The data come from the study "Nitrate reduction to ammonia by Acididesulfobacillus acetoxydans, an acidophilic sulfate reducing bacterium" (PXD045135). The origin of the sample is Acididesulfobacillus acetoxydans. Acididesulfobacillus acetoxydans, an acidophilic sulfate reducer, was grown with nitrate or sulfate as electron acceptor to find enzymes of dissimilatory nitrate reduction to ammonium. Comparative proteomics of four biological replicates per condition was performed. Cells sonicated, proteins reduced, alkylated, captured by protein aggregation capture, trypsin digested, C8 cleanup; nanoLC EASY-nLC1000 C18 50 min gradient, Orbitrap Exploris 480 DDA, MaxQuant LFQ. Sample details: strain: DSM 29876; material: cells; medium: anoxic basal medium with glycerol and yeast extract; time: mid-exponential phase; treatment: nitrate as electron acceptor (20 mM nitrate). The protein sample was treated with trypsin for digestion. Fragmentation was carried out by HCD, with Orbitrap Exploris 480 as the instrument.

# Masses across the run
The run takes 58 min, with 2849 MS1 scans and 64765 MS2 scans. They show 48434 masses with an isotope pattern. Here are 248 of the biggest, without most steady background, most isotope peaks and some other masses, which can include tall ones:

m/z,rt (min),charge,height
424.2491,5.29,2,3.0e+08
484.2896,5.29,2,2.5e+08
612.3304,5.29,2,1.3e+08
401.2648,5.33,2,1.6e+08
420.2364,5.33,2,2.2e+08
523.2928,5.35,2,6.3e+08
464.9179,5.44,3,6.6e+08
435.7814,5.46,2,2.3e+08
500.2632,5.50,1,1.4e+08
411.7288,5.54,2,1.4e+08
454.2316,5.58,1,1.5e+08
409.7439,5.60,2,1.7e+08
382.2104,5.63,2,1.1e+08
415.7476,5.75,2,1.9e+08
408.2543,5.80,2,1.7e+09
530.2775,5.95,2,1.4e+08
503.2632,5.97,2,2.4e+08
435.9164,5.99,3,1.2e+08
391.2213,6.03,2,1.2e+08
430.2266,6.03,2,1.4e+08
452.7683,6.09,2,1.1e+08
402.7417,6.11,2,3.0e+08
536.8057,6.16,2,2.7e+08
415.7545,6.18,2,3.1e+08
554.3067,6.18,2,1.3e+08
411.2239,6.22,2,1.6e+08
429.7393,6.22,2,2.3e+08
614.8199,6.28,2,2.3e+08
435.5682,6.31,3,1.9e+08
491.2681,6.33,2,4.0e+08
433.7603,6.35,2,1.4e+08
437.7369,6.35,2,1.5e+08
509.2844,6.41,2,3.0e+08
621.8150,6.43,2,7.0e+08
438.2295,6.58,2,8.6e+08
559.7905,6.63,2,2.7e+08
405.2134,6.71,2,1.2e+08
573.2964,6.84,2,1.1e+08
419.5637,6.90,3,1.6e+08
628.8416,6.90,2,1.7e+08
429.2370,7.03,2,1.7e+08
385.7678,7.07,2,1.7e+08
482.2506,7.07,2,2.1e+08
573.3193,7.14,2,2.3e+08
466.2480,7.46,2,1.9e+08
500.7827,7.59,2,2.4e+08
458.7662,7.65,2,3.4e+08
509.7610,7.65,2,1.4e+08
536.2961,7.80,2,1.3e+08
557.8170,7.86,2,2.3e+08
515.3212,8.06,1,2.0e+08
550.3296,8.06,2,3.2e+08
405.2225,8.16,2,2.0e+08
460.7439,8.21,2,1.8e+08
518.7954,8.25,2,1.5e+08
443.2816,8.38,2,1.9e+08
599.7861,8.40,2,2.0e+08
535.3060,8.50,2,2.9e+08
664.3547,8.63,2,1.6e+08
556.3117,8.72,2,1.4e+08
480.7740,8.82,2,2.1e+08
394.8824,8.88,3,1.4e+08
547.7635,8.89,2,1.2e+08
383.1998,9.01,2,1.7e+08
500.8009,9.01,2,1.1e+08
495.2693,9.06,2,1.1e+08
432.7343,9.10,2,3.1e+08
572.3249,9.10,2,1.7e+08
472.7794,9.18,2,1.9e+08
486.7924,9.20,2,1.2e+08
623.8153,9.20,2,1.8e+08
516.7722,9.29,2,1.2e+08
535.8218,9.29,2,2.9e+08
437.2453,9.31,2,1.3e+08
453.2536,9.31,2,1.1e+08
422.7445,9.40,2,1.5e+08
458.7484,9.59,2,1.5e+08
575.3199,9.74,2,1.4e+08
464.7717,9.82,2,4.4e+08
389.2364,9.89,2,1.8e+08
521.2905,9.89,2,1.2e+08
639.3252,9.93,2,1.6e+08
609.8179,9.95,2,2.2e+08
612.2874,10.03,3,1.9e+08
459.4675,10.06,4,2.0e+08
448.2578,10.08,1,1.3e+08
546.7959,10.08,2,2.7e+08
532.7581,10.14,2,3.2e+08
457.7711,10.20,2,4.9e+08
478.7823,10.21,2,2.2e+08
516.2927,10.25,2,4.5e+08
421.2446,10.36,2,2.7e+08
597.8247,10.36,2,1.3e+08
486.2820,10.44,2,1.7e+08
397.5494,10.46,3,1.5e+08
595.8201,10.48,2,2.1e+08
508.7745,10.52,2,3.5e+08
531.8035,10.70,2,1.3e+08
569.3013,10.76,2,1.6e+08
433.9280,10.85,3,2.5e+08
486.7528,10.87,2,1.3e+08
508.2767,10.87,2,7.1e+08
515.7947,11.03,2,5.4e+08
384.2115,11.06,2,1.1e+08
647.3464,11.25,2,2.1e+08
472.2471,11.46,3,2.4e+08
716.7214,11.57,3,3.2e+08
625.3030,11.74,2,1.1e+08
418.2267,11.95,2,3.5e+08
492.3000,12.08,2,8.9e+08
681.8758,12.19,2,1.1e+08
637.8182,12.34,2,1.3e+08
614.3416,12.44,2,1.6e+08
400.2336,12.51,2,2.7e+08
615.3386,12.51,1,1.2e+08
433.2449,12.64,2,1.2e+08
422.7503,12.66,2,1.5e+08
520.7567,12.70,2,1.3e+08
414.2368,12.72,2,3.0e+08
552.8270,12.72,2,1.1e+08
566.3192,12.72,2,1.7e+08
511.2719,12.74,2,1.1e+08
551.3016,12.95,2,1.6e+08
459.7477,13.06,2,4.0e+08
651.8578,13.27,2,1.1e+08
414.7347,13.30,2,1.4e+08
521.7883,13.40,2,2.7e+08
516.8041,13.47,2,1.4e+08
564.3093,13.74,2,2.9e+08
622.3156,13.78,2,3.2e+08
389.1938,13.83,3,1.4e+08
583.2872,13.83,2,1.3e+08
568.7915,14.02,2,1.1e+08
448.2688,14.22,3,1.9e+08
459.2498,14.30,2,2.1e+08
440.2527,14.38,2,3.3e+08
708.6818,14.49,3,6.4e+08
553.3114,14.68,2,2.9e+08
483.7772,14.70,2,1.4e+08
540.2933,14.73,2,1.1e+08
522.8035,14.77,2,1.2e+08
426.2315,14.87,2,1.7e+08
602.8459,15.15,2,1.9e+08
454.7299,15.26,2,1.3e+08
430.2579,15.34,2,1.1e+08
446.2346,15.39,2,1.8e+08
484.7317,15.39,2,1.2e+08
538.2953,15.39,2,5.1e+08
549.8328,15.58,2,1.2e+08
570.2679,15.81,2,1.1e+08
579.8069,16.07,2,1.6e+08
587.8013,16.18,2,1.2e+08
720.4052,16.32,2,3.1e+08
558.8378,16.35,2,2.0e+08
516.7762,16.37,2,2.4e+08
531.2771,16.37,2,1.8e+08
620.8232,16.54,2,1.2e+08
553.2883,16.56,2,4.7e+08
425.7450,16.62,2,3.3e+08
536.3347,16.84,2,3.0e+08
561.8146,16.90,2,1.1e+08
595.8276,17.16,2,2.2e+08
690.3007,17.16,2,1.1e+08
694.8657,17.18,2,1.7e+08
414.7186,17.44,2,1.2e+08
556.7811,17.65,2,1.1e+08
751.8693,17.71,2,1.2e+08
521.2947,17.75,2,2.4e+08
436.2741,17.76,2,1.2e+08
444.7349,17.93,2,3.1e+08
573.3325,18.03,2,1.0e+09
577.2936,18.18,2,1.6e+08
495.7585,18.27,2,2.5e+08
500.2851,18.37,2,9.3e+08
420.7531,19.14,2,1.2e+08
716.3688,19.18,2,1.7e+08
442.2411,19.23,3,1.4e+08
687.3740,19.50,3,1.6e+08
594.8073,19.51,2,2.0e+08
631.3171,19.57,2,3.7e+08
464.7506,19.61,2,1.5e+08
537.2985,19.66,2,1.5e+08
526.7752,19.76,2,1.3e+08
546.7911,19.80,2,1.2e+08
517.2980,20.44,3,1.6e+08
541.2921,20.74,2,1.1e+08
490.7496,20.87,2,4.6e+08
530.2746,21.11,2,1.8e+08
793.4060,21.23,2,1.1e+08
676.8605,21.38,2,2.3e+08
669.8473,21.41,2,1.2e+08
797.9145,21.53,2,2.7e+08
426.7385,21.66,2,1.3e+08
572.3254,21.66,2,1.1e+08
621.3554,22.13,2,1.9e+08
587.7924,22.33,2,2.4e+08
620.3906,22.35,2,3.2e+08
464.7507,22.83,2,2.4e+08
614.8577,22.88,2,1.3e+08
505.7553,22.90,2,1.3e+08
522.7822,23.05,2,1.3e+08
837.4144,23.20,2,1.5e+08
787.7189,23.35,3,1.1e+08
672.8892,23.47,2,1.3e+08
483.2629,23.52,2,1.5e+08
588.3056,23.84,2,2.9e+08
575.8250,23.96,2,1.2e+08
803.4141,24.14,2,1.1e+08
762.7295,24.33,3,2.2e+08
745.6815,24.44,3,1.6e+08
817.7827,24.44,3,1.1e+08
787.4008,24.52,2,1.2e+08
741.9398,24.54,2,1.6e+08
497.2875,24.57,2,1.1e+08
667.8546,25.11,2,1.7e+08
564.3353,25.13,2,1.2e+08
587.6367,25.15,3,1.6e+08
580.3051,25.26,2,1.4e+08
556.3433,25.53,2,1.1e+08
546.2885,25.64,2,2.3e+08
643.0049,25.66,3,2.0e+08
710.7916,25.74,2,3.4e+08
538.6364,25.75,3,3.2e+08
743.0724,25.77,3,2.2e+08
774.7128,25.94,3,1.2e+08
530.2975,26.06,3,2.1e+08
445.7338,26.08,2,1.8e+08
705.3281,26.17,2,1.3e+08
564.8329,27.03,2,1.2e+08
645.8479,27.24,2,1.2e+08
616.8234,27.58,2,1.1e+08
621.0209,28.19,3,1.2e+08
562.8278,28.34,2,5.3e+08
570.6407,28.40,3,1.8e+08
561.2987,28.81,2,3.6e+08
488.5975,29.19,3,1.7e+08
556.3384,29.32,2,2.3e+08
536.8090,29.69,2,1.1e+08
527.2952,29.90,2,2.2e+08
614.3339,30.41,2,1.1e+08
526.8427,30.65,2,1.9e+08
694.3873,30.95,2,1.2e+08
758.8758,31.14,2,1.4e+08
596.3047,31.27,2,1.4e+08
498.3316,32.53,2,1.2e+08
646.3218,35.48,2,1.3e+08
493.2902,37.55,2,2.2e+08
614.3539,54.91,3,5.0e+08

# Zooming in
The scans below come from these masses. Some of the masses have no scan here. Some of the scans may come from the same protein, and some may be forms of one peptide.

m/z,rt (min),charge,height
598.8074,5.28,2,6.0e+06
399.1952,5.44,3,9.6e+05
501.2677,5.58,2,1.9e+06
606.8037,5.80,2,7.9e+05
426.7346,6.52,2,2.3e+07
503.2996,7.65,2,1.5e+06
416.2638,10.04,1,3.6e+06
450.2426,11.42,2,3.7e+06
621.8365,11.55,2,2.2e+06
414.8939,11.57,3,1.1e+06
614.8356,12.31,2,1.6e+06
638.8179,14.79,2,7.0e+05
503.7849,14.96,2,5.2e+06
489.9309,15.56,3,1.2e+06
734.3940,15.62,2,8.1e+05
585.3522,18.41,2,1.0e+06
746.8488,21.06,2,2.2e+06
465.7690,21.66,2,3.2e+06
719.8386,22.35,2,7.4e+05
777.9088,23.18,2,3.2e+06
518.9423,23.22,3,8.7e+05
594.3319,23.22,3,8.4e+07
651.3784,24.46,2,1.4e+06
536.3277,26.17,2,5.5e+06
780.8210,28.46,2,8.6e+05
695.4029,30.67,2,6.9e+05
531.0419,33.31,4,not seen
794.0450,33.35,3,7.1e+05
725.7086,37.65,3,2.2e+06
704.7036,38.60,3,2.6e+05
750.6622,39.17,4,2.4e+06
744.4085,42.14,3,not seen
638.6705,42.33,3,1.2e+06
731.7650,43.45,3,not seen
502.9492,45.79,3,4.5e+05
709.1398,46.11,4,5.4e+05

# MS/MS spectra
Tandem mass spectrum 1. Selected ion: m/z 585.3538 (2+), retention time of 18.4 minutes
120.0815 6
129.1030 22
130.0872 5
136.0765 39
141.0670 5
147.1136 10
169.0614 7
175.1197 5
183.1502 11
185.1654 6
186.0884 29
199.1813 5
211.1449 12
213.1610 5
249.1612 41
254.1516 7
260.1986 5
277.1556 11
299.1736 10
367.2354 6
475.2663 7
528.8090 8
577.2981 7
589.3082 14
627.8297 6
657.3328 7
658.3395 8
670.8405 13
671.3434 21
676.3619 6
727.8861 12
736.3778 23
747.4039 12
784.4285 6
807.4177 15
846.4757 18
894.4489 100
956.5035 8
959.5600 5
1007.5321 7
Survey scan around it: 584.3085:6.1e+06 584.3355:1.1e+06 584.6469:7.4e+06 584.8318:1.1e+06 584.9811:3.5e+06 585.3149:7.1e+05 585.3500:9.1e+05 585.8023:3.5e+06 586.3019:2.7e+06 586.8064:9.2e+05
Possible sequences:
* IPIVAVTGTNGK: 0.99
Source protein: Cyanophycin synthetase (DEACI_0520, A0A8S0XAI5)
Assigned peaks:
147.1136,y1
577.2981,y6
676.3619,y7
747.4039,y8
846.4757,y9
959.5600,y10
528.8090,y11²⁺
211.1449,b2
129.1030,y1-H2O
130.0872,y1-NH3
183.1502,a2
Probably co-isolated: YLSAFNAQTR, 2+, precursor 585.80. Ions: y1 175.1197, b2 277.1556, y4 475.2663, y5 589.3082, y6 736.3778, y7 807.4177, y8 894.4489, y9 1007.5321

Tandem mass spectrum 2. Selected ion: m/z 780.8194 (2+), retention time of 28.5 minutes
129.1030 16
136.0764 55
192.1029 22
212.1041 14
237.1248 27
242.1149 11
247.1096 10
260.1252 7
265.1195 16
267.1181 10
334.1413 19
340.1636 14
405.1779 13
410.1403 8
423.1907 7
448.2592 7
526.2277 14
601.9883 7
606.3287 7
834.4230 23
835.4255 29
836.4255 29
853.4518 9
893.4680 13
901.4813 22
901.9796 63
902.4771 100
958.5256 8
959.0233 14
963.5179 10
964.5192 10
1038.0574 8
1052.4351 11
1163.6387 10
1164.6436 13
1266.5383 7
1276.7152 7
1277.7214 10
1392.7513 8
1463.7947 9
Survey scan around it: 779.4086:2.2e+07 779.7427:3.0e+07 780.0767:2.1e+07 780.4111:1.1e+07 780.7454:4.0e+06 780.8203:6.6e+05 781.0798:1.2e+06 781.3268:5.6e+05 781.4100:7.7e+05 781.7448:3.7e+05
Possible sequences:
* MYDVSDYADYYR: 0.90
Source protein: Uncharacterized protein (DEACI_0523, A0A8S0WWI2)
Assigned peaks:
1052.4351,y8
1266.5383,y10
410.1403,b3
267.1181,a2
136.0764,immonium Y

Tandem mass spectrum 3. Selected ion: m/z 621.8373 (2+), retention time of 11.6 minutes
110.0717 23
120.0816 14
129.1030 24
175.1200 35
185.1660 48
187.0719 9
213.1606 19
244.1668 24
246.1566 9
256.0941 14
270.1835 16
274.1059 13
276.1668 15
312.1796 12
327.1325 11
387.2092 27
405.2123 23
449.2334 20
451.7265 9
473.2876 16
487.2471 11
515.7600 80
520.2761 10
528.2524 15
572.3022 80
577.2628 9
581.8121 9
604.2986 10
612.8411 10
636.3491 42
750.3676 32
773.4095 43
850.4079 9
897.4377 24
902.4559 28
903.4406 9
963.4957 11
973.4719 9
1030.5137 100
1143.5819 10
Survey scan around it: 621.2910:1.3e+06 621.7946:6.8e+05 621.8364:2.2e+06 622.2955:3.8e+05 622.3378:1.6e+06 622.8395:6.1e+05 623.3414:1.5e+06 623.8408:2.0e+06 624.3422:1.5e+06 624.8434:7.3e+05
Possible sequences:
* VLGAEHYQVAR: 0.99
Source protein: ATP synthase subunit beta (atpD, A0A8S0XAE2)
Assigned peaks:
175.1200,y1
246.1566,y2
473.2876,y4
636.3491,y5
773.4095,y6
387.2092,y6²⁺
902.4559,y7
451.7265,y7²⁺
487.2471,y8²⁺
1030.5137,y9
515.7600,y9²⁺
1143.5819,y10
572.3022,y10²⁺
213.1606,b2
270.1835,b3
185.1660,a2
612.8411,parent-H2O²⁺
110.0717,immonium H

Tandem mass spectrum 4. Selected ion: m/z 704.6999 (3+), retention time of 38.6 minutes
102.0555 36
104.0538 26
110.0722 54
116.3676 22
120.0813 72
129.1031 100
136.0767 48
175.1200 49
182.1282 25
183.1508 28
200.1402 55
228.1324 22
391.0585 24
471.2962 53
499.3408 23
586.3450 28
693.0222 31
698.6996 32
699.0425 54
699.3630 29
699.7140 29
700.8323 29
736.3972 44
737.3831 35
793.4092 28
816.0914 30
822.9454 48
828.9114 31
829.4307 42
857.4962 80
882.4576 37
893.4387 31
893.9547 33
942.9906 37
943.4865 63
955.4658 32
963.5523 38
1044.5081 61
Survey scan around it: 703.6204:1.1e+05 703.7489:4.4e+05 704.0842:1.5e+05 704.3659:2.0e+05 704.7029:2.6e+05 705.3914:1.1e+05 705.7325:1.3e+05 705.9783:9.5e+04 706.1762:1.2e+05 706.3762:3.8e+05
Possible sequences:
* QVVEALEDGAHNIFTLAER: 0.90
Source protein: Hydantoinase/oxoprolinase N-terminal region (DEACI_1269, A0A8S0XB04)
Assigned peaks:
175.1200,y1
736.3972,y6
793.4092,y14²⁺
828.9114,y15²⁺
893.4387,y16²⁺
942.9906,y17²⁺
228.1324,b2
200.1402,a2
698.6996,parent-H2O³⁺
102.0555,immonium E
110.0722,immonium H
120.0813,immonium F
943.4865,y17²⁺ M+1

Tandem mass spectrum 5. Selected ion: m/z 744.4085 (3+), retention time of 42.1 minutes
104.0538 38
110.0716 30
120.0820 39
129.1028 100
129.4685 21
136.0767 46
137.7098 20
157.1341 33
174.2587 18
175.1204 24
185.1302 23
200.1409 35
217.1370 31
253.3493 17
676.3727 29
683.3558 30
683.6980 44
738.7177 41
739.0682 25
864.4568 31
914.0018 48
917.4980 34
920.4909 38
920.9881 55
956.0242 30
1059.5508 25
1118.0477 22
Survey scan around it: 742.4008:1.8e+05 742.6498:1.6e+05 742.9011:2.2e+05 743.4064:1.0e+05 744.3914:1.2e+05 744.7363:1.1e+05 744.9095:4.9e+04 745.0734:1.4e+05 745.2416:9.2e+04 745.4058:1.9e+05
Possible sequences: no confident match

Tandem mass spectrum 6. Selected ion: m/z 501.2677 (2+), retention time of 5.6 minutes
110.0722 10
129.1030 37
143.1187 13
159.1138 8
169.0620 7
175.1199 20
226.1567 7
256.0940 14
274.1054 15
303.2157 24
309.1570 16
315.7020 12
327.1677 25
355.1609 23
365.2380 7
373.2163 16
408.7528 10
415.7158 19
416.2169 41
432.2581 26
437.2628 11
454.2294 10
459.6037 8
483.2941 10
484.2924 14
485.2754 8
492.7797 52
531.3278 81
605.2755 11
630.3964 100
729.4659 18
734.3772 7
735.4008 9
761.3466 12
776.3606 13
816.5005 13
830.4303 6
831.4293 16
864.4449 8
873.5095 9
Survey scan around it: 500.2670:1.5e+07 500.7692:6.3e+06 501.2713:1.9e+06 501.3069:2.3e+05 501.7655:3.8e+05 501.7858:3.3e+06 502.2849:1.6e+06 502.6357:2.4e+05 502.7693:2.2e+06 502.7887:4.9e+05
Possible sequences:
* TGDLAKPGDK: 0.60
Source protein: 3-isopropylmalate dehydrogenase (leuB, A0A8S0W8A3), if the peptide is right
Assigned peaks:
416.2169,y4
274.1054,b3
129.1030,y1-H2O
256.0940,b3-H2O

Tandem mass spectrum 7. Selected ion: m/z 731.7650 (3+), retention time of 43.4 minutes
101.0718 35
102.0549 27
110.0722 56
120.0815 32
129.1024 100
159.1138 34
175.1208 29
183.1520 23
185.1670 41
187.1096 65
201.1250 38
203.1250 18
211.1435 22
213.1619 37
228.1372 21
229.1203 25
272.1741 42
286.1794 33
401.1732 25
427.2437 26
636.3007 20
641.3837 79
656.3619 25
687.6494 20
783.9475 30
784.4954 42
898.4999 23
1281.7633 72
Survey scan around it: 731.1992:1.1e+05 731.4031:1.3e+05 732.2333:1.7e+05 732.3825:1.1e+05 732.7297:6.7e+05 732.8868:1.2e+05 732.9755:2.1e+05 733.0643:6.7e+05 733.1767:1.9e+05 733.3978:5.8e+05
Possible sequences:
* SVVLDLGDIPALLVNEKEIR: 0.90
Source protein: histidine kinase (DEACI_0612, A0A8S0Y2F1)
Assigned peaks:
175.1208,y1
1281.7633,y11
641.3837,y11²⁺
783.9475,y14²⁺
187.1096,b2
286.1794,b3
159.1138,a2
401.1732,internal-DLGD
102.0549,immonium E

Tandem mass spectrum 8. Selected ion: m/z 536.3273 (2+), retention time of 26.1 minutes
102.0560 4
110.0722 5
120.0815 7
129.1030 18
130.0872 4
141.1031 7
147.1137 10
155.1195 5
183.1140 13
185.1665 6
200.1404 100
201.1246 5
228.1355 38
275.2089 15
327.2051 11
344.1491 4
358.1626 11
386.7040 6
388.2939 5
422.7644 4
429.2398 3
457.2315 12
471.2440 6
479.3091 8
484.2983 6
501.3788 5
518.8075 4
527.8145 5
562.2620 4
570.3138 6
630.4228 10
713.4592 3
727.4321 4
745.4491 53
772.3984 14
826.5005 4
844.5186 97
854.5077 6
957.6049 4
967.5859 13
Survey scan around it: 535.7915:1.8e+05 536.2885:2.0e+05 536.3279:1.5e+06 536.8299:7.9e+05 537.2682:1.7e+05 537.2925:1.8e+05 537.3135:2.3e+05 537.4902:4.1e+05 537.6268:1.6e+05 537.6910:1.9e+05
Possible sequences:
* NLVDELIKK: 0.99
Source protein: Polyhydroxyalkanoate synthesis regulator (DEACI_0844, A0A8S0WEJ7)
Assigned peaks:
147.1137,y1
275.2089,y2
388.2939,y3
501.3788,y4
630.4228,y5
745.4491,y6
844.5186,y7
422.7644,y7²⁺
957.6049,y8
479.3091,y8²⁺
228.1355,b2
327.2051,b3
129.1030,y1-H2O
130.0872,y1-NH3
727.4321,y6-H2O
826.5005,y7-H2O
200.1404,a2
527.8145,parent-NH3²⁺
344.1491,internal-VDE
358.1626,internal-DEL
457.2315,internal-LVDE
471.2440,internal-DELI
102.0560,immonium E

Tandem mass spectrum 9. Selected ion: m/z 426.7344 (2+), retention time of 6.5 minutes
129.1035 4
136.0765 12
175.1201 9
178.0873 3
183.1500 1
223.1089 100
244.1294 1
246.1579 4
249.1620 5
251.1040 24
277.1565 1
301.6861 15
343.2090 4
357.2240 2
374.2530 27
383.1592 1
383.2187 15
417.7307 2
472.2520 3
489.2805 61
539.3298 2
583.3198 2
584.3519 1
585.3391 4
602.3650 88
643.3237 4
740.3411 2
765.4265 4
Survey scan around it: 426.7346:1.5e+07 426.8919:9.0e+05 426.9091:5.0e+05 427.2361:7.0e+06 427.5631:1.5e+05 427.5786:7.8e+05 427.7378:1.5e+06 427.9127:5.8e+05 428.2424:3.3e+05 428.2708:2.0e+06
Possible sequences:
* SYIDKAR: 0.99
Source protein: Control of competence regulator ComK, YlbF/YmcA (DEACI_0144, A0A8S0W1L7)
Assigned peaks:
175.1201,y1
246.1579,y2
374.2530,y3
489.2805,y4
602.3650,y5
301.6861,y5²⁺
765.4265,y6
383.2187,y6²⁺
251.1040,b2
357.2240,y3-NH3
472.2520,y4-NH3
584.3519,y5-H2O
585.3391,y5-NH3
223.1089,a2
417.7307,parent-H2O²⁺
244.1294,internal-DK
249.1620,internal-YI-CO
277.1565,internal-YI
136.0765,immonium Y

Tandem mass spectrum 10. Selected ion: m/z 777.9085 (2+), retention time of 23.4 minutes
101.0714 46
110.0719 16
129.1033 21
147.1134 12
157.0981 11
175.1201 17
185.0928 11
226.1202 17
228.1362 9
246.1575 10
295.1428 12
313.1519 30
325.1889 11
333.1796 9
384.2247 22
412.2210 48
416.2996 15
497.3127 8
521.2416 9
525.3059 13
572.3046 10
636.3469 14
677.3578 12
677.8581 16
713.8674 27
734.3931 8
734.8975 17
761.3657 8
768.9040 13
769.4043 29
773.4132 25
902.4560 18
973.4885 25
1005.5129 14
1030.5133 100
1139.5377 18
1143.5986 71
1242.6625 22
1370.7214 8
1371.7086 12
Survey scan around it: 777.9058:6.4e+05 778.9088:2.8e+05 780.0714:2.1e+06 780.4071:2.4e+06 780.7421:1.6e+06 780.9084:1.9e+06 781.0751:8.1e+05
Relative to scan 3, the neutral mass is about 312.14 Da heavier. Shared peaks include that scan's y1, y2, y5, y6, y7, y9, y10 and y10²⁺. Moved by the same mass: that scan's b2 to 525.3059 (b5 here).
Possible sequences:
* SPQVLGAEHYQVAR: 0.99
Source protein: ATP synthase subunit beta (atpD, A0A8S0XAE2)
Assigned peaks:
175.1201,y1
246.1575,y2
636.3469,y5
773.4132,y6
902.4560,y7
973.4885,y8
1030.5133,y9
1143.5986,y10
572.3046,y10²⁺
1242.6625,y11
1370.7214,y12
734.3931,y13²⁺
185.0928,b2
313.1519,b3
412.2210,b4
525.3059,b5
677.3578,y12-NH3²⁺
295.1428,b3-H2O
157.0981,a2
384.2247,a4
497.3127,a5
768.9040,parent-H2O²⁺
769.4043,parent-NH3²⁺
226.1202,internal-PQ
228.1362,internal-QV
325.1889,internal-PQV
101.0714,immonium Q
110.0719,immonium H
677.8581,y12-NH3²⁺ M+1

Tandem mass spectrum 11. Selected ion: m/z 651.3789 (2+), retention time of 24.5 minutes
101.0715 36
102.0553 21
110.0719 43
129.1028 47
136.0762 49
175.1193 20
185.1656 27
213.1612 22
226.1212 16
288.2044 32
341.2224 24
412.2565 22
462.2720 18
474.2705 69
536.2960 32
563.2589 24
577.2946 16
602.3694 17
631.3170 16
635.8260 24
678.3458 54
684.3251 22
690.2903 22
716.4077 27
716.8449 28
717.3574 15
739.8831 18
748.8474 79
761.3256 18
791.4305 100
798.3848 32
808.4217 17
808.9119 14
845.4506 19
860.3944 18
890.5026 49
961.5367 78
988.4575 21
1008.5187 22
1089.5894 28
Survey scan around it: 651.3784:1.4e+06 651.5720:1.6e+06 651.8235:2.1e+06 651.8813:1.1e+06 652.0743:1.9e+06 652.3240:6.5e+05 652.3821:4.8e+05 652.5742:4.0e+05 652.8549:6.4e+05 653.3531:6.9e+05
Possible sequences:
* VLQAVLTDSSLR: 0.99
Source protein: 3-isopropylmalate dehydrogenase (leuB, A0A8S0W8A3)
Assigned peaks:
175.1193,y1
288.2044,y2
462.2720,y4
577.2946,y5
678.3458,y6
791.4305,y7
890.5026,y8
961.5367,y9
1089.5894,y10
213.1612,b2
341.2224,b3
412.2565,b4
536.2960,y10-H2O²⁺
185.1656,a2
101.0715,immonium Q
Probably co-isolated: RAGEM[Oxidation]EAVQHLEEVYENKGEIR, 4+, precursor 651.57. Ions: y4 474.2705, y5 602.3694, b6 690.2903, y6 716.4077, b7 761.3256, y7 845.4506, b8 860.3944, b9 988.4575, y8 1008.5187

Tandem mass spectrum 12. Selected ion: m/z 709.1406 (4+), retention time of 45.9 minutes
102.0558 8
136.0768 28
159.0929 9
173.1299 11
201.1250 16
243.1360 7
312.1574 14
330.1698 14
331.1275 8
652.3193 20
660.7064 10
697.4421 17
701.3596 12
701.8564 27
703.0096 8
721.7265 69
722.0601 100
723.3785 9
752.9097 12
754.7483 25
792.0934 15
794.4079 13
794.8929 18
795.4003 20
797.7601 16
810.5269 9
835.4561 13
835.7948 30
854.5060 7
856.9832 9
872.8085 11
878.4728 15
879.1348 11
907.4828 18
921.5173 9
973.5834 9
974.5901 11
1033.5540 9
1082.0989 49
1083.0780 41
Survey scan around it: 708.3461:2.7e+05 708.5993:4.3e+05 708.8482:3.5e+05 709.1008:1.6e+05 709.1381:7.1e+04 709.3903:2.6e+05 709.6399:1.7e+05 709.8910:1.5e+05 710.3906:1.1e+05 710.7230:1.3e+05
Possible sequences:
* LSELEVPSHETVKNLENRVEELIR: 0.90
Source protein: Polyhydroxyalkanoate synthesis regulator (DEACI_0844, A0A8S0WEJ7)
Assigned peaks:
856.9832,y14²⁺
921.5173,y15²⁺
1033.5540,y17²⁺
1082.0989,y18²⁺
721.7265,y18³⁺
754.7483,y19³⁺
797.7601,y20³⁺
835.4561,y21³⁺
878.4728,y22³⁺
907.4828,y23³⁺
201.1250,b2
330.1698,b3
312.1574,b3-H2O
652.3193,b12-H2O²⁺
173.1299,a2
243.1360,internal-EL
102.0558,immonium E
722.0601,y18³⁺ M+1
835.7948,y21³⁺ M+1

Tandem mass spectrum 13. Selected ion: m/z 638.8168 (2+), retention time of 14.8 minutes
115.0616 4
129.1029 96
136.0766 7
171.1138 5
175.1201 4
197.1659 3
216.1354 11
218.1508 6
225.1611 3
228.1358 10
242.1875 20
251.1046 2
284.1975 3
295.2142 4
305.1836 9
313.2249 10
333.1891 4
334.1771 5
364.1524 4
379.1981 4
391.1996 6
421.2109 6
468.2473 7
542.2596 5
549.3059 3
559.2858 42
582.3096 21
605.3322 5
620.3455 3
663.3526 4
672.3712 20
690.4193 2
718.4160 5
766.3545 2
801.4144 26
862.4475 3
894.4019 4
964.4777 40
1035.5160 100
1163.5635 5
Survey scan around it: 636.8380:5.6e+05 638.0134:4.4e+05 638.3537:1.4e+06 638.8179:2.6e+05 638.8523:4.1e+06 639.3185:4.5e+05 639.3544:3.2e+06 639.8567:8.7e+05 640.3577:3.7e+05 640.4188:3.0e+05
Possible sequences:
* IGDEAQGTAWTK: 0.90
Source protein: Uncharacterized protein (DEACI_0523, A0A8S0WWI2)
Assigned peaks:
663.3526,y6
862.4475,y8
171.1138,b2
129.1029,y1-H2O
Probably co-isolated: LKAYEIPEASR, 2+, precursor 638.85. Ions: y1 175.1201, b2 242.1875, b3 313.2249, y3 333.1891, y5 559.2858, b5 605.3322, y6 672.3712, b6 718.4160, y7 801.4144, y8 964.4777, y9 1035.5160

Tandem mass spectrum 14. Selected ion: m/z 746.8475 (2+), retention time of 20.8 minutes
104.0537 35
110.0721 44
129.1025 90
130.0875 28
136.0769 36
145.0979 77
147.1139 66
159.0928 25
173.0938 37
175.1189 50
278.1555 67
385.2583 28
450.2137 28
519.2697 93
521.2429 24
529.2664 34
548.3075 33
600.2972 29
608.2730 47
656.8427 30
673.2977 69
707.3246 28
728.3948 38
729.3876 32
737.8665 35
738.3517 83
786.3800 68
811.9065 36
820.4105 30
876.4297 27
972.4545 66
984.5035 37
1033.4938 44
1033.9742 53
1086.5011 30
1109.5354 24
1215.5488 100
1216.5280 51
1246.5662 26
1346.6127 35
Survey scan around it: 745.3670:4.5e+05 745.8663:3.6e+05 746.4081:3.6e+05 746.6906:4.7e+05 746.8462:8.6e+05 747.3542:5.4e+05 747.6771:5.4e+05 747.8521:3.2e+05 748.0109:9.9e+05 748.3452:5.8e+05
Possible sequences:
* TREGNDLWNEMK: 0.99
Source protein: ATP synthase subunit beta (atpD, A0A8S0XAE2)
Assigned peaks:
147.1139,y1
278.1555,y2
521.2429,y4
707.3246,y5
820.4105,y6
673.2977,b6
786.3800,b7
972.4545,b8
1086.5011,b9
1215.5488,b10
608.2730,b10²⁺
129.1025,y1-H2O
130.0875,y1-NH3
104.0537,immonium M
159.0928,immonium W

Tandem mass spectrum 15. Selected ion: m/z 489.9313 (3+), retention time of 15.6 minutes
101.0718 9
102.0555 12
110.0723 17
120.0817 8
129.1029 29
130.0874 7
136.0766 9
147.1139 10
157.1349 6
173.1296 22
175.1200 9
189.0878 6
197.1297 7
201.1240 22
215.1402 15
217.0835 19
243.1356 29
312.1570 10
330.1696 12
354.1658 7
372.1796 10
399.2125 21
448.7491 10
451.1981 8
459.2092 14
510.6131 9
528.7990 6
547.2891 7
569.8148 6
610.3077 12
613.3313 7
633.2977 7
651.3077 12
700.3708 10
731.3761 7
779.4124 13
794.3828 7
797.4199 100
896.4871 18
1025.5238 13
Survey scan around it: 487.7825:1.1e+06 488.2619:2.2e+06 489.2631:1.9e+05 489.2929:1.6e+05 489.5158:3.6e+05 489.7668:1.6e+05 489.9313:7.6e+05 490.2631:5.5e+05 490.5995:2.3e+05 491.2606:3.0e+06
Relative to scan 12, this peptide measures about 1365.76 Da lighter. Recurring here: that scan's b2 and b3. Shifted by that mass, divided by the ion's charge: scan 12's y18²⁺ to 399.2125 (y7²⁺ here).
Possible sequences:
* LSELEVPSHETVK: 0.99
Source protein: Polyhydroxyalkanoate synthesis regulator (DEACI_0844, A0A8S0WEJ7)
Assigned peaks:
147.1139,y1
613.3313,y5
700.3708,y6
797.4199,y7
399.2125,y7²⁺
896.4871,y8
448.7491,y8²⁺
1025.5238,y9
569.8148,y10²⁺
201.1240,b2
330.1696,b3
129.1029,y1-H2O
130.0874,y1-NH3
779.4124,y7-H2O
312.1570,b3-H2O
173.1296,a2
189.0878,internal-SE-CO
197.1297,internal-VP
215.1402,internal-EL-CO
217.0835,internal-SE
243.1356,internal-EL
354.1658,internal-ELE-H2O
372.1796,internal-ELE
451.1981,internal-PSHE
459.2092,internal-SELE
102.0555,immonium E
110.0723,immonium H

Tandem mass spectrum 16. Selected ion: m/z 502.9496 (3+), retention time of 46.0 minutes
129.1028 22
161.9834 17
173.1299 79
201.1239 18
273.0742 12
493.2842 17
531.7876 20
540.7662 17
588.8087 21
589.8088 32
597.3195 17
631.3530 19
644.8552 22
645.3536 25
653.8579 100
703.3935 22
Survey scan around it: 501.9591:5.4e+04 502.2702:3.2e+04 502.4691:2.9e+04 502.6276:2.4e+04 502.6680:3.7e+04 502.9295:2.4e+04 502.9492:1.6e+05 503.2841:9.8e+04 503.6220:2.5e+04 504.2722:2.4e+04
Possible sequences:
* TVLIQELINNIAK, carrying a calcium ion in place of two protons (+37.947 Da) at an undetermined site: 0.40
Source protein: ATP synthase subunit beta (atpD, A0A8S0XAE2), if the peptide is right
Assigned peaks:
597.3195,y10²⁺
653.8579,y11²⁺
703.3935,y12²⁺
201.1239,b2
129.1028,y1-H2O
588.8087,y10-NH3²⁺
644.8552,y11-H2O²⁺
173.1299,a2
645.3536,y11-H2O²⁺ M+1

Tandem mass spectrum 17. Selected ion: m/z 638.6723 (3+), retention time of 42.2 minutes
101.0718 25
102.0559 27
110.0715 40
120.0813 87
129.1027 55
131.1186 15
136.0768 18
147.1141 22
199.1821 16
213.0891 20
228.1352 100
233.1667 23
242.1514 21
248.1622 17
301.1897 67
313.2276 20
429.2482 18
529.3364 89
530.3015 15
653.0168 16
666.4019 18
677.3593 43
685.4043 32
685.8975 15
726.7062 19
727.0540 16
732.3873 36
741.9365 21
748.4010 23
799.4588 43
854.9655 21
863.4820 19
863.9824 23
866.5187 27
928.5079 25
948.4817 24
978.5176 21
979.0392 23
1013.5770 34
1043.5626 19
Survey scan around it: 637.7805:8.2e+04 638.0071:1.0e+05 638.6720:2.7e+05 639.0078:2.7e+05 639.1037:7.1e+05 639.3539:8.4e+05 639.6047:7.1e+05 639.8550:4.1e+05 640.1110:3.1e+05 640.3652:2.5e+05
Possible sequences:
* FLSQPFFVAEAFTGAPGK: 0.90
Source protein: ATP synthase subunit beta (atpD, A0A8S0XAE2)
Assigned peaks:
147.1141,y1
301.1897,y3
429.2482,y5
530.3015,y6
677.3593,y7
748.4010,y8
948.4817,y10
129.1027,y1-H2O
233.1667,a2
101.0718,immonium Q
102.0559,immonium E
120.0813,immonium F
Probably co-isolated: GGLLQETEQDLLDKFSLHPLATK, 4+, precursor 639.10. Ions: b3 228.1352, y2 248.1622, y5 529.3364, y6 666.4019, y8 866.5187, y9 1013.5770

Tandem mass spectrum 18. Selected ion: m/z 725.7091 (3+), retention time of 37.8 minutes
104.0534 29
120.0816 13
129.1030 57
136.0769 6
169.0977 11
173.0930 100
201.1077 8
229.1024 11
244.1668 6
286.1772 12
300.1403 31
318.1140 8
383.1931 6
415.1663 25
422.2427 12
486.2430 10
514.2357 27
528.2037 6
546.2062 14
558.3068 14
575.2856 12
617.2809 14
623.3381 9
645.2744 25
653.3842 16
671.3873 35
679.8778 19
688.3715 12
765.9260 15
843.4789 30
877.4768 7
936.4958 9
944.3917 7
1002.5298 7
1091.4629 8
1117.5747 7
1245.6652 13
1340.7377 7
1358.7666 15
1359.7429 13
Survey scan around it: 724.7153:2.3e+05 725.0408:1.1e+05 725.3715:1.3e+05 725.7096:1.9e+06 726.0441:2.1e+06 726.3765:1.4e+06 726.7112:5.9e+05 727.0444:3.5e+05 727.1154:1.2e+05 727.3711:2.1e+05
Possible sequences:
* MPAMDVPSDFKLPQGFKLPG: 0.90
Source protein: Control of competence regulator ComK, YlbF/YmcA (DEACI_0144, A0A8S0W1L7)
Assigned peaks:
173.0930,y2
286.1772,y3
843.4789,y8
422.2427,y8²⁺
765.9260,y14²⁺
229.1024,b2
300.1403,b3
546.2062,b5
645.2744,b6
944.3917,b9
1091.4629,b10
528.2037,b5-H2O
201.1077,a2
617.2809,a6
169.0977,internal-PA
318.1140,internal-AMD
415.1663,internal-PAMD
514.2357,internal-PAMDV
558.3068,internal-PQGFK
575.2856,internal-PSDFK
671.3873,internal-PQGFKL
688.3715,internal-PSDFKL
104.0534,immonium M
120.0816,immonium F

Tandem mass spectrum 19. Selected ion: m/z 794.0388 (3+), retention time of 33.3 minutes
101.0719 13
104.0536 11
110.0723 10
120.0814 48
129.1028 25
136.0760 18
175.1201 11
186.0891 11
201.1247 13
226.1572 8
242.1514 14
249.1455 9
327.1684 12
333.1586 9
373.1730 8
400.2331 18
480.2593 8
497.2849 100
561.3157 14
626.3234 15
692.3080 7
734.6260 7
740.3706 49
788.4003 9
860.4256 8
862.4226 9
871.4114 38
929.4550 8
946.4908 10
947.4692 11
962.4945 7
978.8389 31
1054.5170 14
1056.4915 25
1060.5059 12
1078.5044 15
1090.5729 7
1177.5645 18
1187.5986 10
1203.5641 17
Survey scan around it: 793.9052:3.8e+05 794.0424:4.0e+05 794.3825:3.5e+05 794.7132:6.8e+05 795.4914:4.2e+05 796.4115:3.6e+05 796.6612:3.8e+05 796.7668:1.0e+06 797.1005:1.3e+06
Possible sequences:
* ESGVIDKMSMVFGQMNEPPGAR: 0.90
Source protein: ATP synthase subunit beta (atpD, A0A8S0XAE2)
Assigned peaks:
175.1201,y1
400.2331,y4
497.2849,y5
249.1455,y5²⁺
626.3234,y6
740.3706,y7
871.4114,y8
1056.4915,y10
1203.5641,y11
373.1730,b4
860.4256,b8
1078.5044,b10
1177.5645,b11
480.2593,y5-NH3
929.4550,b9-H2O
186.0891,internal-GQ
333.1586,internal-FGQ
101.0719,immonium Q
104.0536,immonium M
120.0814,immonium F

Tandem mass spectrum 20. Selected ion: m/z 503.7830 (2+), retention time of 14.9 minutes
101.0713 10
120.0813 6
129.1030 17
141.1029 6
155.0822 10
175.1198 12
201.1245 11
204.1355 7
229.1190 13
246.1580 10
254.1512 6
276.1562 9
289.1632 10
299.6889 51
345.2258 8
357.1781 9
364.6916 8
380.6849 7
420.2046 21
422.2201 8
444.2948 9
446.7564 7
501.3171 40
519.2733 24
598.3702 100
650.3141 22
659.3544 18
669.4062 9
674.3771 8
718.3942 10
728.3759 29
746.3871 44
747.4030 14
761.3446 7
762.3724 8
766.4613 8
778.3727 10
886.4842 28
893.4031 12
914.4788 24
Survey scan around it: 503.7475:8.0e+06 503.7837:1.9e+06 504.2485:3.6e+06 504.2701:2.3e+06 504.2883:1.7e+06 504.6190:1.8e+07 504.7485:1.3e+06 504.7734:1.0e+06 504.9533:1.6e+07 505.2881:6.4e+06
Possible sequences:
* GFKEIVEGK: 0.90
Source protein: ATP synthase subunit beta (atpD, A0A8S0XAE2)
Assigned peaks:
204.1355,y2
674.3771,b6
129.1030,y1-H2O
422.2201,b8-NH3²⁺
120.0813,immonium F
Probably co-isolated: YRPIESPAPGVVAR, 3+, precursor 504.62. Ions: y1 175.1198, y2 246.1580, y3 345.2258, y4 444.2948, y5 501.3171, y6 598.3702, b5 659.3544, y7 669.4062, b6 746.3871, y8 766.4613, b8 914.4788

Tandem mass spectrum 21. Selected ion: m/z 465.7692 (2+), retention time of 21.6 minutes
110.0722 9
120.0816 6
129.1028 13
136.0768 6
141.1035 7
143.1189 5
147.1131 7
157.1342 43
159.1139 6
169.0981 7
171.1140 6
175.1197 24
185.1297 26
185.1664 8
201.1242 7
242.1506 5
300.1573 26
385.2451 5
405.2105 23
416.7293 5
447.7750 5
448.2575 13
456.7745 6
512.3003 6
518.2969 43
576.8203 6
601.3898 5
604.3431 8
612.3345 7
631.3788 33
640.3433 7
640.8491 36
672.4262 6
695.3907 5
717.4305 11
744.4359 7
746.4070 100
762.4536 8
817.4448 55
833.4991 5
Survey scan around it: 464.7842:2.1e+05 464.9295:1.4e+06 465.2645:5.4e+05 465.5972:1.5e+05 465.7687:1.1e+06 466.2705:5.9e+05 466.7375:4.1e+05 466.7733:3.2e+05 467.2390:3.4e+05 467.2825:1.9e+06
Possible sequences:
* LADLLTER: 0.99
Source protein: DNA-directed RNA polymerase (DEACI_0314, A0A8S0XUS4)
Assigned peaks:
175.1197,y1
405.2105,y3
518.2969,y4
631.3788,y5
746.4070,y6
817.4448,y7
185.1297,b2
300.1573,b3
157.1342,a2

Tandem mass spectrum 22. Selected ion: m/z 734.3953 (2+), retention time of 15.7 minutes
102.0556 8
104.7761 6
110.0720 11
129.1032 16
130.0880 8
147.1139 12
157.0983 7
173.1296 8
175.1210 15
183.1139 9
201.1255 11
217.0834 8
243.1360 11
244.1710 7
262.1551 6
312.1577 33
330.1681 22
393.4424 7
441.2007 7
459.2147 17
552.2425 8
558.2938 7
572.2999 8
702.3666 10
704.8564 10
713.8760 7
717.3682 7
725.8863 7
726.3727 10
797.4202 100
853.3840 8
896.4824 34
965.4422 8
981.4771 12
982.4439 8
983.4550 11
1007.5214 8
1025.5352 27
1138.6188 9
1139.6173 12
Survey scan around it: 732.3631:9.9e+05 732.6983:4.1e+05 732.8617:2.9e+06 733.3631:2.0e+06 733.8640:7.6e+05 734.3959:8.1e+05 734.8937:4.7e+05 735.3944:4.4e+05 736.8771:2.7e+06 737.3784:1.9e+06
The same neutral mass as scan 15, at another charge and at about the same time. Recurring here: scan 15's b2, b3, y1, y7, y8 and y9.
Possible sequences:
* LSELEVPSHETVK: 0.99
Source protein: Polyhydroxyalkanoate synthesis regulator (DEACI_0844, A0A8S0WEJ7)
Assigned peaks:
147.1139,y1
797.4202,y7
896.4824,y8
1025.5352,y9
1138.6188,y10
201.1255,b2
330.1681,b3
572.2999,b5
129.1032,y1-H2O
130.0880,y1-NH3
1007.5214,y9-H2O
183.1139,b2-H2O
312.1577,b3-H2O
173.1296,a2
725.8863,parent-NH3²⁺
217.0834,internal-SE
243.1360,internal-EL
459.2147,internal-SELE
552.2425,internal-PSHET
102.0556,immonium E
110.0720,immonium H
1139.6173,y10 M+1

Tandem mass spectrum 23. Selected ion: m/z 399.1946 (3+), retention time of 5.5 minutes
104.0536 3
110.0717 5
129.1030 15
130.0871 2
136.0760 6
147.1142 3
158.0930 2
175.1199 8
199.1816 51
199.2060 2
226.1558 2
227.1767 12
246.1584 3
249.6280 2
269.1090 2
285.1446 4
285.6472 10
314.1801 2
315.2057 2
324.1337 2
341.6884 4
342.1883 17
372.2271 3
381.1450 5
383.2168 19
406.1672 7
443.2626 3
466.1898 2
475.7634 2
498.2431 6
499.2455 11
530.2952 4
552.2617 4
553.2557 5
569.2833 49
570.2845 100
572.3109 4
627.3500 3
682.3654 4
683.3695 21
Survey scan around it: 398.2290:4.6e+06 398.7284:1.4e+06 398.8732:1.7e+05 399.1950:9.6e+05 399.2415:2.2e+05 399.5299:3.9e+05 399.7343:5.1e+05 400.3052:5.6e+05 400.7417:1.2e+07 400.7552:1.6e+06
Possible sequences:
* MHHYPSAGPAK: 0.90
Source protein: Cyanophycin synthetase (DEACI_0520, A0A8S0XAI5)
Assigned peaks:
147.1142,y1
315.2057,y3
372.2271,y4
443.2626,y5
530.2952,y6
627.3500,y7
314.1801,y7²⁺
269.1090,b2
406.1672,b3
129.1030,y1-H2O
130.0871,y1-NH3
104.0536,immonium M
110.0717,immonium H
136.0760,immonium Y
Probably co-isolated: LIADHAR, 2+, precursor 398.23. Ions: y1 175.1199, b2 227.1767, y2 246.1584, y3 383.2168, y4 498.2431, y5 569.2833, y6 682.3654

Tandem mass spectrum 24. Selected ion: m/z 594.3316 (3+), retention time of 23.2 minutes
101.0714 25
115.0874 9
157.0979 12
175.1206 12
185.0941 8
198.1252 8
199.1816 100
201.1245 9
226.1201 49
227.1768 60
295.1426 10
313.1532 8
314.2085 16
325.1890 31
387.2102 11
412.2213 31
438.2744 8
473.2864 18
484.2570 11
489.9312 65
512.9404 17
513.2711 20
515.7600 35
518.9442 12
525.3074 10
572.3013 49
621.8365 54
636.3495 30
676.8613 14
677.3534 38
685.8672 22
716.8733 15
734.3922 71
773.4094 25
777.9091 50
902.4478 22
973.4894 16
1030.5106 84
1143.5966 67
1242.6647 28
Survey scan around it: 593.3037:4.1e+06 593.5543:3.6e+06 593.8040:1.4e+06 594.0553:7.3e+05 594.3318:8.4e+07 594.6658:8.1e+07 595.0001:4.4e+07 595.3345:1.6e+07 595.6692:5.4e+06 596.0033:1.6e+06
Against scan 10, this peptide measures about 226.17 Da heavier. Shared peaks include that scan's y6, y7, y8, y9, y10, y10²⁺, y11 and y13²⁺.
Possible sequences:
* ILSPQVLGAEHYQVAR: 0.99
Source protein: ATP synthase subunit beta (atpD, A0A8S0XAE2)
Assigned peaks:
175.1206,y1
473.2864,y4
636.3495,y5
773.4094,y6
387.2102,y6²⁺
902.4478,y7
973.4894,y8
1030.5106,y9
515.7600,y9²⁺
1143.5966,y10
572.3013,y10²⁺
1242.6647,y11
621.8365,y11²⁺
685.8672,y12²⁺
734.3922,y13²⁺
489.9312,y13³⁺
777.9091,y14²⁺
518.9442,y14³⁺
227.1768,b2
314.2085,b3
676.8613,y12-H2O²⁺
677.3534,y12-NH3²⁺
199.1816,a2
157.0979,internal-SP-CO
185.0941,internal-SP
198.1252,internal-PQ-CO
201.1245,internal-LS
226.1201,internal-PQ
295.1426,internal-SPQ-H2O
313.1532,internal-SPQ
325.1890,internal-PQV
412.2213,internal-SPQV
438.2744,internal-PQVL
101.0714,immonium Q

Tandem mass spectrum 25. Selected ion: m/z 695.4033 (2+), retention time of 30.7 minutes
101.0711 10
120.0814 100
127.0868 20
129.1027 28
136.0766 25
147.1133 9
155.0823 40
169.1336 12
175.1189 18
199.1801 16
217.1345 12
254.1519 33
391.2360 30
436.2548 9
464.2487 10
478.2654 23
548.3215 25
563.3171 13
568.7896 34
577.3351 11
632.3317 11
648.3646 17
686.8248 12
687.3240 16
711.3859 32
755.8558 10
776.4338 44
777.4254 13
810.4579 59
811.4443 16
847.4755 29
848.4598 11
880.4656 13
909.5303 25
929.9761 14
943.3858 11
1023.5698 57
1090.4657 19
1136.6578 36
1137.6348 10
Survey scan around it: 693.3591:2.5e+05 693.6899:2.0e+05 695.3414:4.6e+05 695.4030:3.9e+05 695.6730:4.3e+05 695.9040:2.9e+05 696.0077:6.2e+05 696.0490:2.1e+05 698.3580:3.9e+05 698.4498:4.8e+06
Possible sequences:
* GPVLNVVYPIYR: 0.99
Source protein: histidine kinase (DEACI_0612, A0A8S0Y2F1)
Assigned peaks:
175.1189,y1
548.3215,y4
711.3859,y5
810.4579,y6
909.5303,y7
1023.5698,y8
1136.6578,y9
155.0823,b2
254.1519,b3
464.2487,b5-NH3
563.3171,b6-NH3
127.0868,a2
136.0766,immonium Y
Probably co-isolated: GPSYHQASDFFAGAAVSPFK, 3+, precursor 695.34. Ions: y1 147.1133, y3 391.2360, y5 577.3351, y8 776.4338, y9 847.4755, b10 1090.4657

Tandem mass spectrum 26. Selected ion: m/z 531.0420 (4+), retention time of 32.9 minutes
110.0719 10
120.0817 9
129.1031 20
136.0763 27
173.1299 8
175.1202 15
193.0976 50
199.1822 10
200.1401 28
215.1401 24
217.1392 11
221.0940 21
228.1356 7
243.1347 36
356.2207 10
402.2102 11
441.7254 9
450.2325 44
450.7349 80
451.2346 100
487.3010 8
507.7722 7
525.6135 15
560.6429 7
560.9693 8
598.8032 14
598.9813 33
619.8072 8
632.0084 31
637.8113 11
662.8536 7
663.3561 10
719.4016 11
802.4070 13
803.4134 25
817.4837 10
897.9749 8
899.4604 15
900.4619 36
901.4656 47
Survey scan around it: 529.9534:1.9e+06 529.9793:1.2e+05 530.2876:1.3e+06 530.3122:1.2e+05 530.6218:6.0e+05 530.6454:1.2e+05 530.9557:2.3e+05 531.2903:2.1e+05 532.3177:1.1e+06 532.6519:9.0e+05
Possible sequences:
* NLVDELIKKGEEEHQALR: 0.99
Source protein: Polyhydroxyalkanoate synthesis regulator (DEACI_0844, A0A8S0WEJ7)
Assigned peaks:
175.1202,y1
487.3010,y4
441.7254,y7²⁺
598.8032,y10²⁺
662.8536,y11²⁺
719.4016,y12²⁺
560.6429,y14³⁺
897.9749,y15²⁺
598.9813,y15³⁺
632.0084,y16³⁺
228.1356,b2
200.1401,a2
356.2207,internal-ELI
110.0719,immonium H
663.3561,y11²⁺ M+1

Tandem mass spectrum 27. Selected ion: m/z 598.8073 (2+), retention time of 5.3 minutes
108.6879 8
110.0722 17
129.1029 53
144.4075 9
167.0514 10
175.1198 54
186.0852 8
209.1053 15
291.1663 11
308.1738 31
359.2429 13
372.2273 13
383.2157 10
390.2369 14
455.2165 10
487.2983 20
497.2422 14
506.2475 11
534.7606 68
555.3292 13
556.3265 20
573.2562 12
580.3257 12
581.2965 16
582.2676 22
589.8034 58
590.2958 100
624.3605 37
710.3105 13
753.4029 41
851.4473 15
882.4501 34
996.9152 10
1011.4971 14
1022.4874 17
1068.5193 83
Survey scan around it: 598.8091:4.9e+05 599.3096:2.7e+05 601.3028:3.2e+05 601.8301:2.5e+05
Possible sequences:
* KGEEEHQALR: 0.99
Source protein: Polyhydroxyalkanoate synthesis regulator (DEACI_0844, A0A8S0WEJ7)
Assigned peaks:
175.1198,y1
359.2429,y3
487.2983,y4
624.3605,y5
753.4029,y6
882.4501,y7
1011.4971,y8
506.2475,y8²⁺
1068.5193,y9
534.7606,y9²⁺
573.2562,b5
710.3105,b6
1022.4874,b9
497.2422,y8-H2O²⁺
589.8034,parent-H2O²⁺
590.2958,parent-NH3²⁺
110.0722,immonium H

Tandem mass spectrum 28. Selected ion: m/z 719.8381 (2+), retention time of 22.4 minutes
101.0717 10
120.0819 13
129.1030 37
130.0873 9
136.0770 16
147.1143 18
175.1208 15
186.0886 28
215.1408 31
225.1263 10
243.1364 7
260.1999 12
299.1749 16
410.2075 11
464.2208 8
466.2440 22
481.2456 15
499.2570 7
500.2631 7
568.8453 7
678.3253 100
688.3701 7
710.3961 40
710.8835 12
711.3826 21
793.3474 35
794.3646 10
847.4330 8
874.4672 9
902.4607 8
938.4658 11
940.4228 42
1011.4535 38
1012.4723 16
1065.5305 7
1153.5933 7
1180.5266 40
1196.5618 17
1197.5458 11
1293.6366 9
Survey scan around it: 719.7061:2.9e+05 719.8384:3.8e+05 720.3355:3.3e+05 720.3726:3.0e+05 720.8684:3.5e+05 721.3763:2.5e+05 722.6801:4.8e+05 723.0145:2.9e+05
Possible sequences:
* ELGQAFDPDYQR: 0.99
Source protein: Coenzyme PQQ synthesis protein D (PqqD) (DEACI_2856, A0A8S0VXR0)
Assigned peaks:
175.1208,y1
466.2440,y3
678.3253,y5
793.3474,y6
940.4228,y7
1011.4535,y8
1196.5618,y10
243.1364,b2
499.2570,b5
225.1263,b2-H2O
410.2075,b4-H2O
481.2456,b5-H2O
215.1408,a2
186.0886,internal-GQ
299.1749,internal-LGQ
101.0717,immonium Q
120.0819,immonium F
136.0770,immonium Y

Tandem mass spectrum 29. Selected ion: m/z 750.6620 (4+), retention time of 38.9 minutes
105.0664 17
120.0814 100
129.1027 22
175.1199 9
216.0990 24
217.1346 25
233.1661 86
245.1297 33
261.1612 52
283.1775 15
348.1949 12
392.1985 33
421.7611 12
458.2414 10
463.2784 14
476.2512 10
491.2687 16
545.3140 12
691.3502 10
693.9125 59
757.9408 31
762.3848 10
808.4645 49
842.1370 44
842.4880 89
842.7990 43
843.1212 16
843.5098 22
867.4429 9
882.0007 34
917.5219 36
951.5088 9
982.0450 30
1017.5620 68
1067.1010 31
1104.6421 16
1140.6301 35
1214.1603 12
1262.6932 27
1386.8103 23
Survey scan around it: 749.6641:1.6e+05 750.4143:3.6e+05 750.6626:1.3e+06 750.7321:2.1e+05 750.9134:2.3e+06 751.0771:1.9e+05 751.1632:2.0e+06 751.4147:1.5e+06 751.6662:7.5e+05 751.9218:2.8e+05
Possible sequences:
* FLSQPFFVAEAFTGAPGKYVPLKESIR: 0.99
Source protein: ATP synthase subunit beta (atpD, A0A8S0XAE2)
Assigned peaks:
175.1199,y1
421.7611,y7²⁺
1104.6421,y9
1386.8103,y12
693.9125,y12²⁺
757.9408,y14²⁺
808.4645,y15²⁺
882.0007,y16²⁺
917.5219,y17²⁺
982.0450,y18²⁺
1017.5620,y19²⁺
1067.1010,y20²⁺
1140.6301,y21²⁺
1214.1603,y22²⁺
1262.6932,y23²⁺
842.1370,y23³⁺
951.5088,y26³⁺
261.1612,b2
348.1949,b3
476.2512,b4
867.4429,b7
458.2414,b4-H2O
233.1661,a2
216.0990,internal-SQ
217.1346,internal-PF-CO
245.1297,internal-PF
283.1775,internal-PGK
392.1985,internal-PFF
491.2687,internal-PFFV
545.3140,internal-PGKYV
691.3502,internal-PFFVAE
120.0814,immonium F

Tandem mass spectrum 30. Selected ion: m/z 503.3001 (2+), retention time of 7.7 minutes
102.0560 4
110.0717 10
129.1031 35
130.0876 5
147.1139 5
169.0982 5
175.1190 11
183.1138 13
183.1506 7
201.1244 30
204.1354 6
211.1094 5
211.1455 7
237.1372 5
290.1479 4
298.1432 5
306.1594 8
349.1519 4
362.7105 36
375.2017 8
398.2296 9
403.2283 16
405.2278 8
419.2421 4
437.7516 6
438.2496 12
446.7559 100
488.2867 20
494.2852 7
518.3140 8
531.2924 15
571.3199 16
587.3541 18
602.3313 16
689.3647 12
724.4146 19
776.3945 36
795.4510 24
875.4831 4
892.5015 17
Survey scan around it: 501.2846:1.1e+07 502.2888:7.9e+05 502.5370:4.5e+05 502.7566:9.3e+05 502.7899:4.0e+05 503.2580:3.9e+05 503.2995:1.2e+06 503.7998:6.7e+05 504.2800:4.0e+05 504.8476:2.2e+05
Possible sequences:
* IPAHVIGNGK: 0.99
Source protein: Cyanophycin synthetase (DEACI_0520, A0A8S0XAI5)
Assigned peaks:
147.1139,y1
204.1354,y2
375.2017,y4
488.2867,y5
587.3541,y6
724.4146,y7
362.7105,y7²⁺
795.4510,y8
398.2296,y8²⁺
892.5015,y9
446.7559,y9²⁺
211.1455,b2
419.2421,b4
518.3140,b5
129.1031,y1-H2O
130.0876,y1-NH3
875.4831,y9-NH3
183.1506,a2
169.0982,internal-PA
237.1372,internal-HV
306.1594,internal-PAH
405.2278,internal-PAHV
110.0717,immonium H
Probably co-isolated: EVSSAQIDR, 2+, precursor 502.76. Ions: y1 175.1190, y2 290.1479, y4 531.2924, y5 602.3313, y6 689.3647, y7 776.3945

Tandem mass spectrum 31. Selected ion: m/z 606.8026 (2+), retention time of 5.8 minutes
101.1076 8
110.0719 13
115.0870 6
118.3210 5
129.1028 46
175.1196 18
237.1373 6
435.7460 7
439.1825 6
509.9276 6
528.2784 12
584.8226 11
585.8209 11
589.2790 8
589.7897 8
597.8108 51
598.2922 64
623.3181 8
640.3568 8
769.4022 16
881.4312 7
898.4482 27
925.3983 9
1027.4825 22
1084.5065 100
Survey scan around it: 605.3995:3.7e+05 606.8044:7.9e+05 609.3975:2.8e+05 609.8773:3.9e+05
Against scan 27, this peptide measures about 15.99 Da heavier. Recurring here: that scan's y1. Shifted by that mass: scan 27's y5 to 640.3568, y6 to 769.4022, y7 to 898.4482, y8 to 1027.4825, y9 to 1084.5065.
Possible sequences:
* KGEEEH[Oxidation]QALR: 0.70
Source protein: Polyhydroxyalkanoate synthesis regulator (DEACI_0844, A0A8S0WEJ7), if the peptide is right
Assigned peaks:
175.1196,y1
640.3568,y5
769.4022,y6
898.4482,y7
1027.4825,y8
1084.5065,y9
925.3983,b8
101.1076,a1
598.2922,parent-NH3²⁺
110.0719,immonium H

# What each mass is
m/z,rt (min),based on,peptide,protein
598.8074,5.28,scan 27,KGEEEHQALR,Polyhydroxyalkanoate synthesis regulator (A0A8S0WEJ7)
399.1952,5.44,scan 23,MHHYPSAGPAK,Cyanophycin synthetase (A0A8S0XAI5)
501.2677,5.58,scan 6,TGDLAKPGDK (uncertain),"leuB, if the peptide is right"
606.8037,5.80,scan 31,KGEEEH[Oxidation]QALR (uncertain),"Polyhydroxyalkanoate synthesis regulator (A0A8S0WEJ7), if the peptide is right"
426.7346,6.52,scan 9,SYIDKAR,"Control of competence regulator ComK, YlbF/YmcA (A0A8S0W1L7)"
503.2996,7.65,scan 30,IPAHVIGNGK,Cyanophycin synthetase (A0A8S0XAI5)
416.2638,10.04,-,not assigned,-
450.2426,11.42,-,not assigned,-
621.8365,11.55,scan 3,VLGAEHYQVAR,atpD
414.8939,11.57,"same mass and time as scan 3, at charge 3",VLGAEHYQVAR,atpD
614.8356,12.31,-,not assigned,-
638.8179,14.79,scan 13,IGDEAQGTAWTK,Uncharacterized protein (A0A8S0WWI2)
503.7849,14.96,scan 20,GFKEIVEGK,atpD
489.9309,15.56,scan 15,LSELEVPSHETVK,Polyhydroxyalkanoate synthesis regulator (A0A8S0WEJ7)
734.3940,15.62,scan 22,LSELEVPSHETVK,Polyhydroxyalkanoate synthesis regulator (A0A8S0WEJ7)
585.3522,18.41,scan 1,IPIVAVTGTNGK,Cyanophycin synthetase (A0A8S0XAI5)
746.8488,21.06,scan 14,TREGNDLWNEMK,atpD
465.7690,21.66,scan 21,LADLLTER,DNA-directed RNA polymerase (A0A8S0XUS4)
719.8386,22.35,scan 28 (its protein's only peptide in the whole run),ELGQAFDPDYQR,Coenzyme PQQ synthesis protein D (PqqD) (A0A8S0VXR0) (rests on one peptide)
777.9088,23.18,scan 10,SPQVLGAEHYQVAR,atpD
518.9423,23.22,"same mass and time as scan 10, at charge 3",SPQVLGAEHYQVAR,atpD
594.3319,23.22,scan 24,ILSPQVLGAEHYQVAR,atpD
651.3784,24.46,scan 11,VLQAVLTDSSLR,leuB
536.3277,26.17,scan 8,NLVDELIKK,Polyhydroxyalkanoate synthesis regulator (A0A8S0WEJ7)
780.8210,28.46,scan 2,MYDVSDYADYYR,Uncharacterized protein (A0A8S0WWI2)
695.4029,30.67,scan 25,GPVLNVVYPIYR,histidine kinase (A0A8S0Y2F1)
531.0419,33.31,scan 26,NLVDELIKKGEEEHQALR,Polyhydroxyalkanoate synthesis regulator (A0A8S0WEJ7)
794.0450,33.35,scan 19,ESGVIDKMSMVFGQMNEPPGAR,atpD
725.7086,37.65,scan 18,MPAMDVPSDFKLPQGFKLPG,"Control of competence regulator ComK, YlbF/YmcA (A0A8S0W1L7)"
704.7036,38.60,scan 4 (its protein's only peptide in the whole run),QVVEALEDGAHNIFTLAER,Hydantoinase/oxoprolinase N-terminal region (A0A8S0XB04) (rests on one peptide)
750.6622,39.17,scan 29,FLSQPFFVAEAFTGAPGKYVPLKESIR,atpD
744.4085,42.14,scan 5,not assigned,-
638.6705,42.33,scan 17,FLSQPFFVAEAFTGAPGK,atpD
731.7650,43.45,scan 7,SVVLDLGDIPALLVNEKEIR,histidine kinase (A0A8S0Y2F1)
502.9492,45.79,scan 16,TVLIQELINNIAK with a calcium ion in place of two protons (+37.947 Da) (unlocalised) (only a guess),"atpD, if the peptide is right"
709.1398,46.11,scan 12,LSELEVPSHETVKNLENRVEELIR,Polyhydroxyalkanoate synthesis regulator (A0A8S0WEJ7)

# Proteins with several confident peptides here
- Scans 1, 23 and 30: 3 peptides of Cyanophycin synthetase (DEACI_0520, A0A8S0XAI5). These scans cover residues 317-326, 452-462 and 480-491 of its 881 residues.
- Scans 2 and 13: 2 peptides of Uncharacterized protein (DEACI_0523, A0A8S0WWI2). These scans cover residues 70-93 of its 212 residues.
- Scans 3, 10, 14, 17, 19, 20, 24 and 29: 8 peptides of ATP synthase subunit beta (atpD, A0A8S0XAE2). These scans cover residues 186-219, 347-362 and 403-438 of its 465 residues. Scan 16 may belong here too.
- Scans 7 and 25: 2 peptides of histidine kinase (DEACI_0612, A0A8S0Y2F1). These scans cover residues 166-177 and 513-532 of its 630 residues.
- Scans 8, 12, 15, 22, 26 and 27: 5 peptides of Polyhydroxyalkanoate synthesis regulator (DEACI_0844, A0A8S0WEJ7). These scans cover residues 43-60 and 75-98 of its 107 residues. Scan 31 may belong here too.
- Scans 9 and 18: 2 peptides of Control of competence regulator ComK, YlbF/YmcA (DEACI_0144, A0A8S0W1L7). These scans cover residues 2-8 and 139-158 of its 158 residues.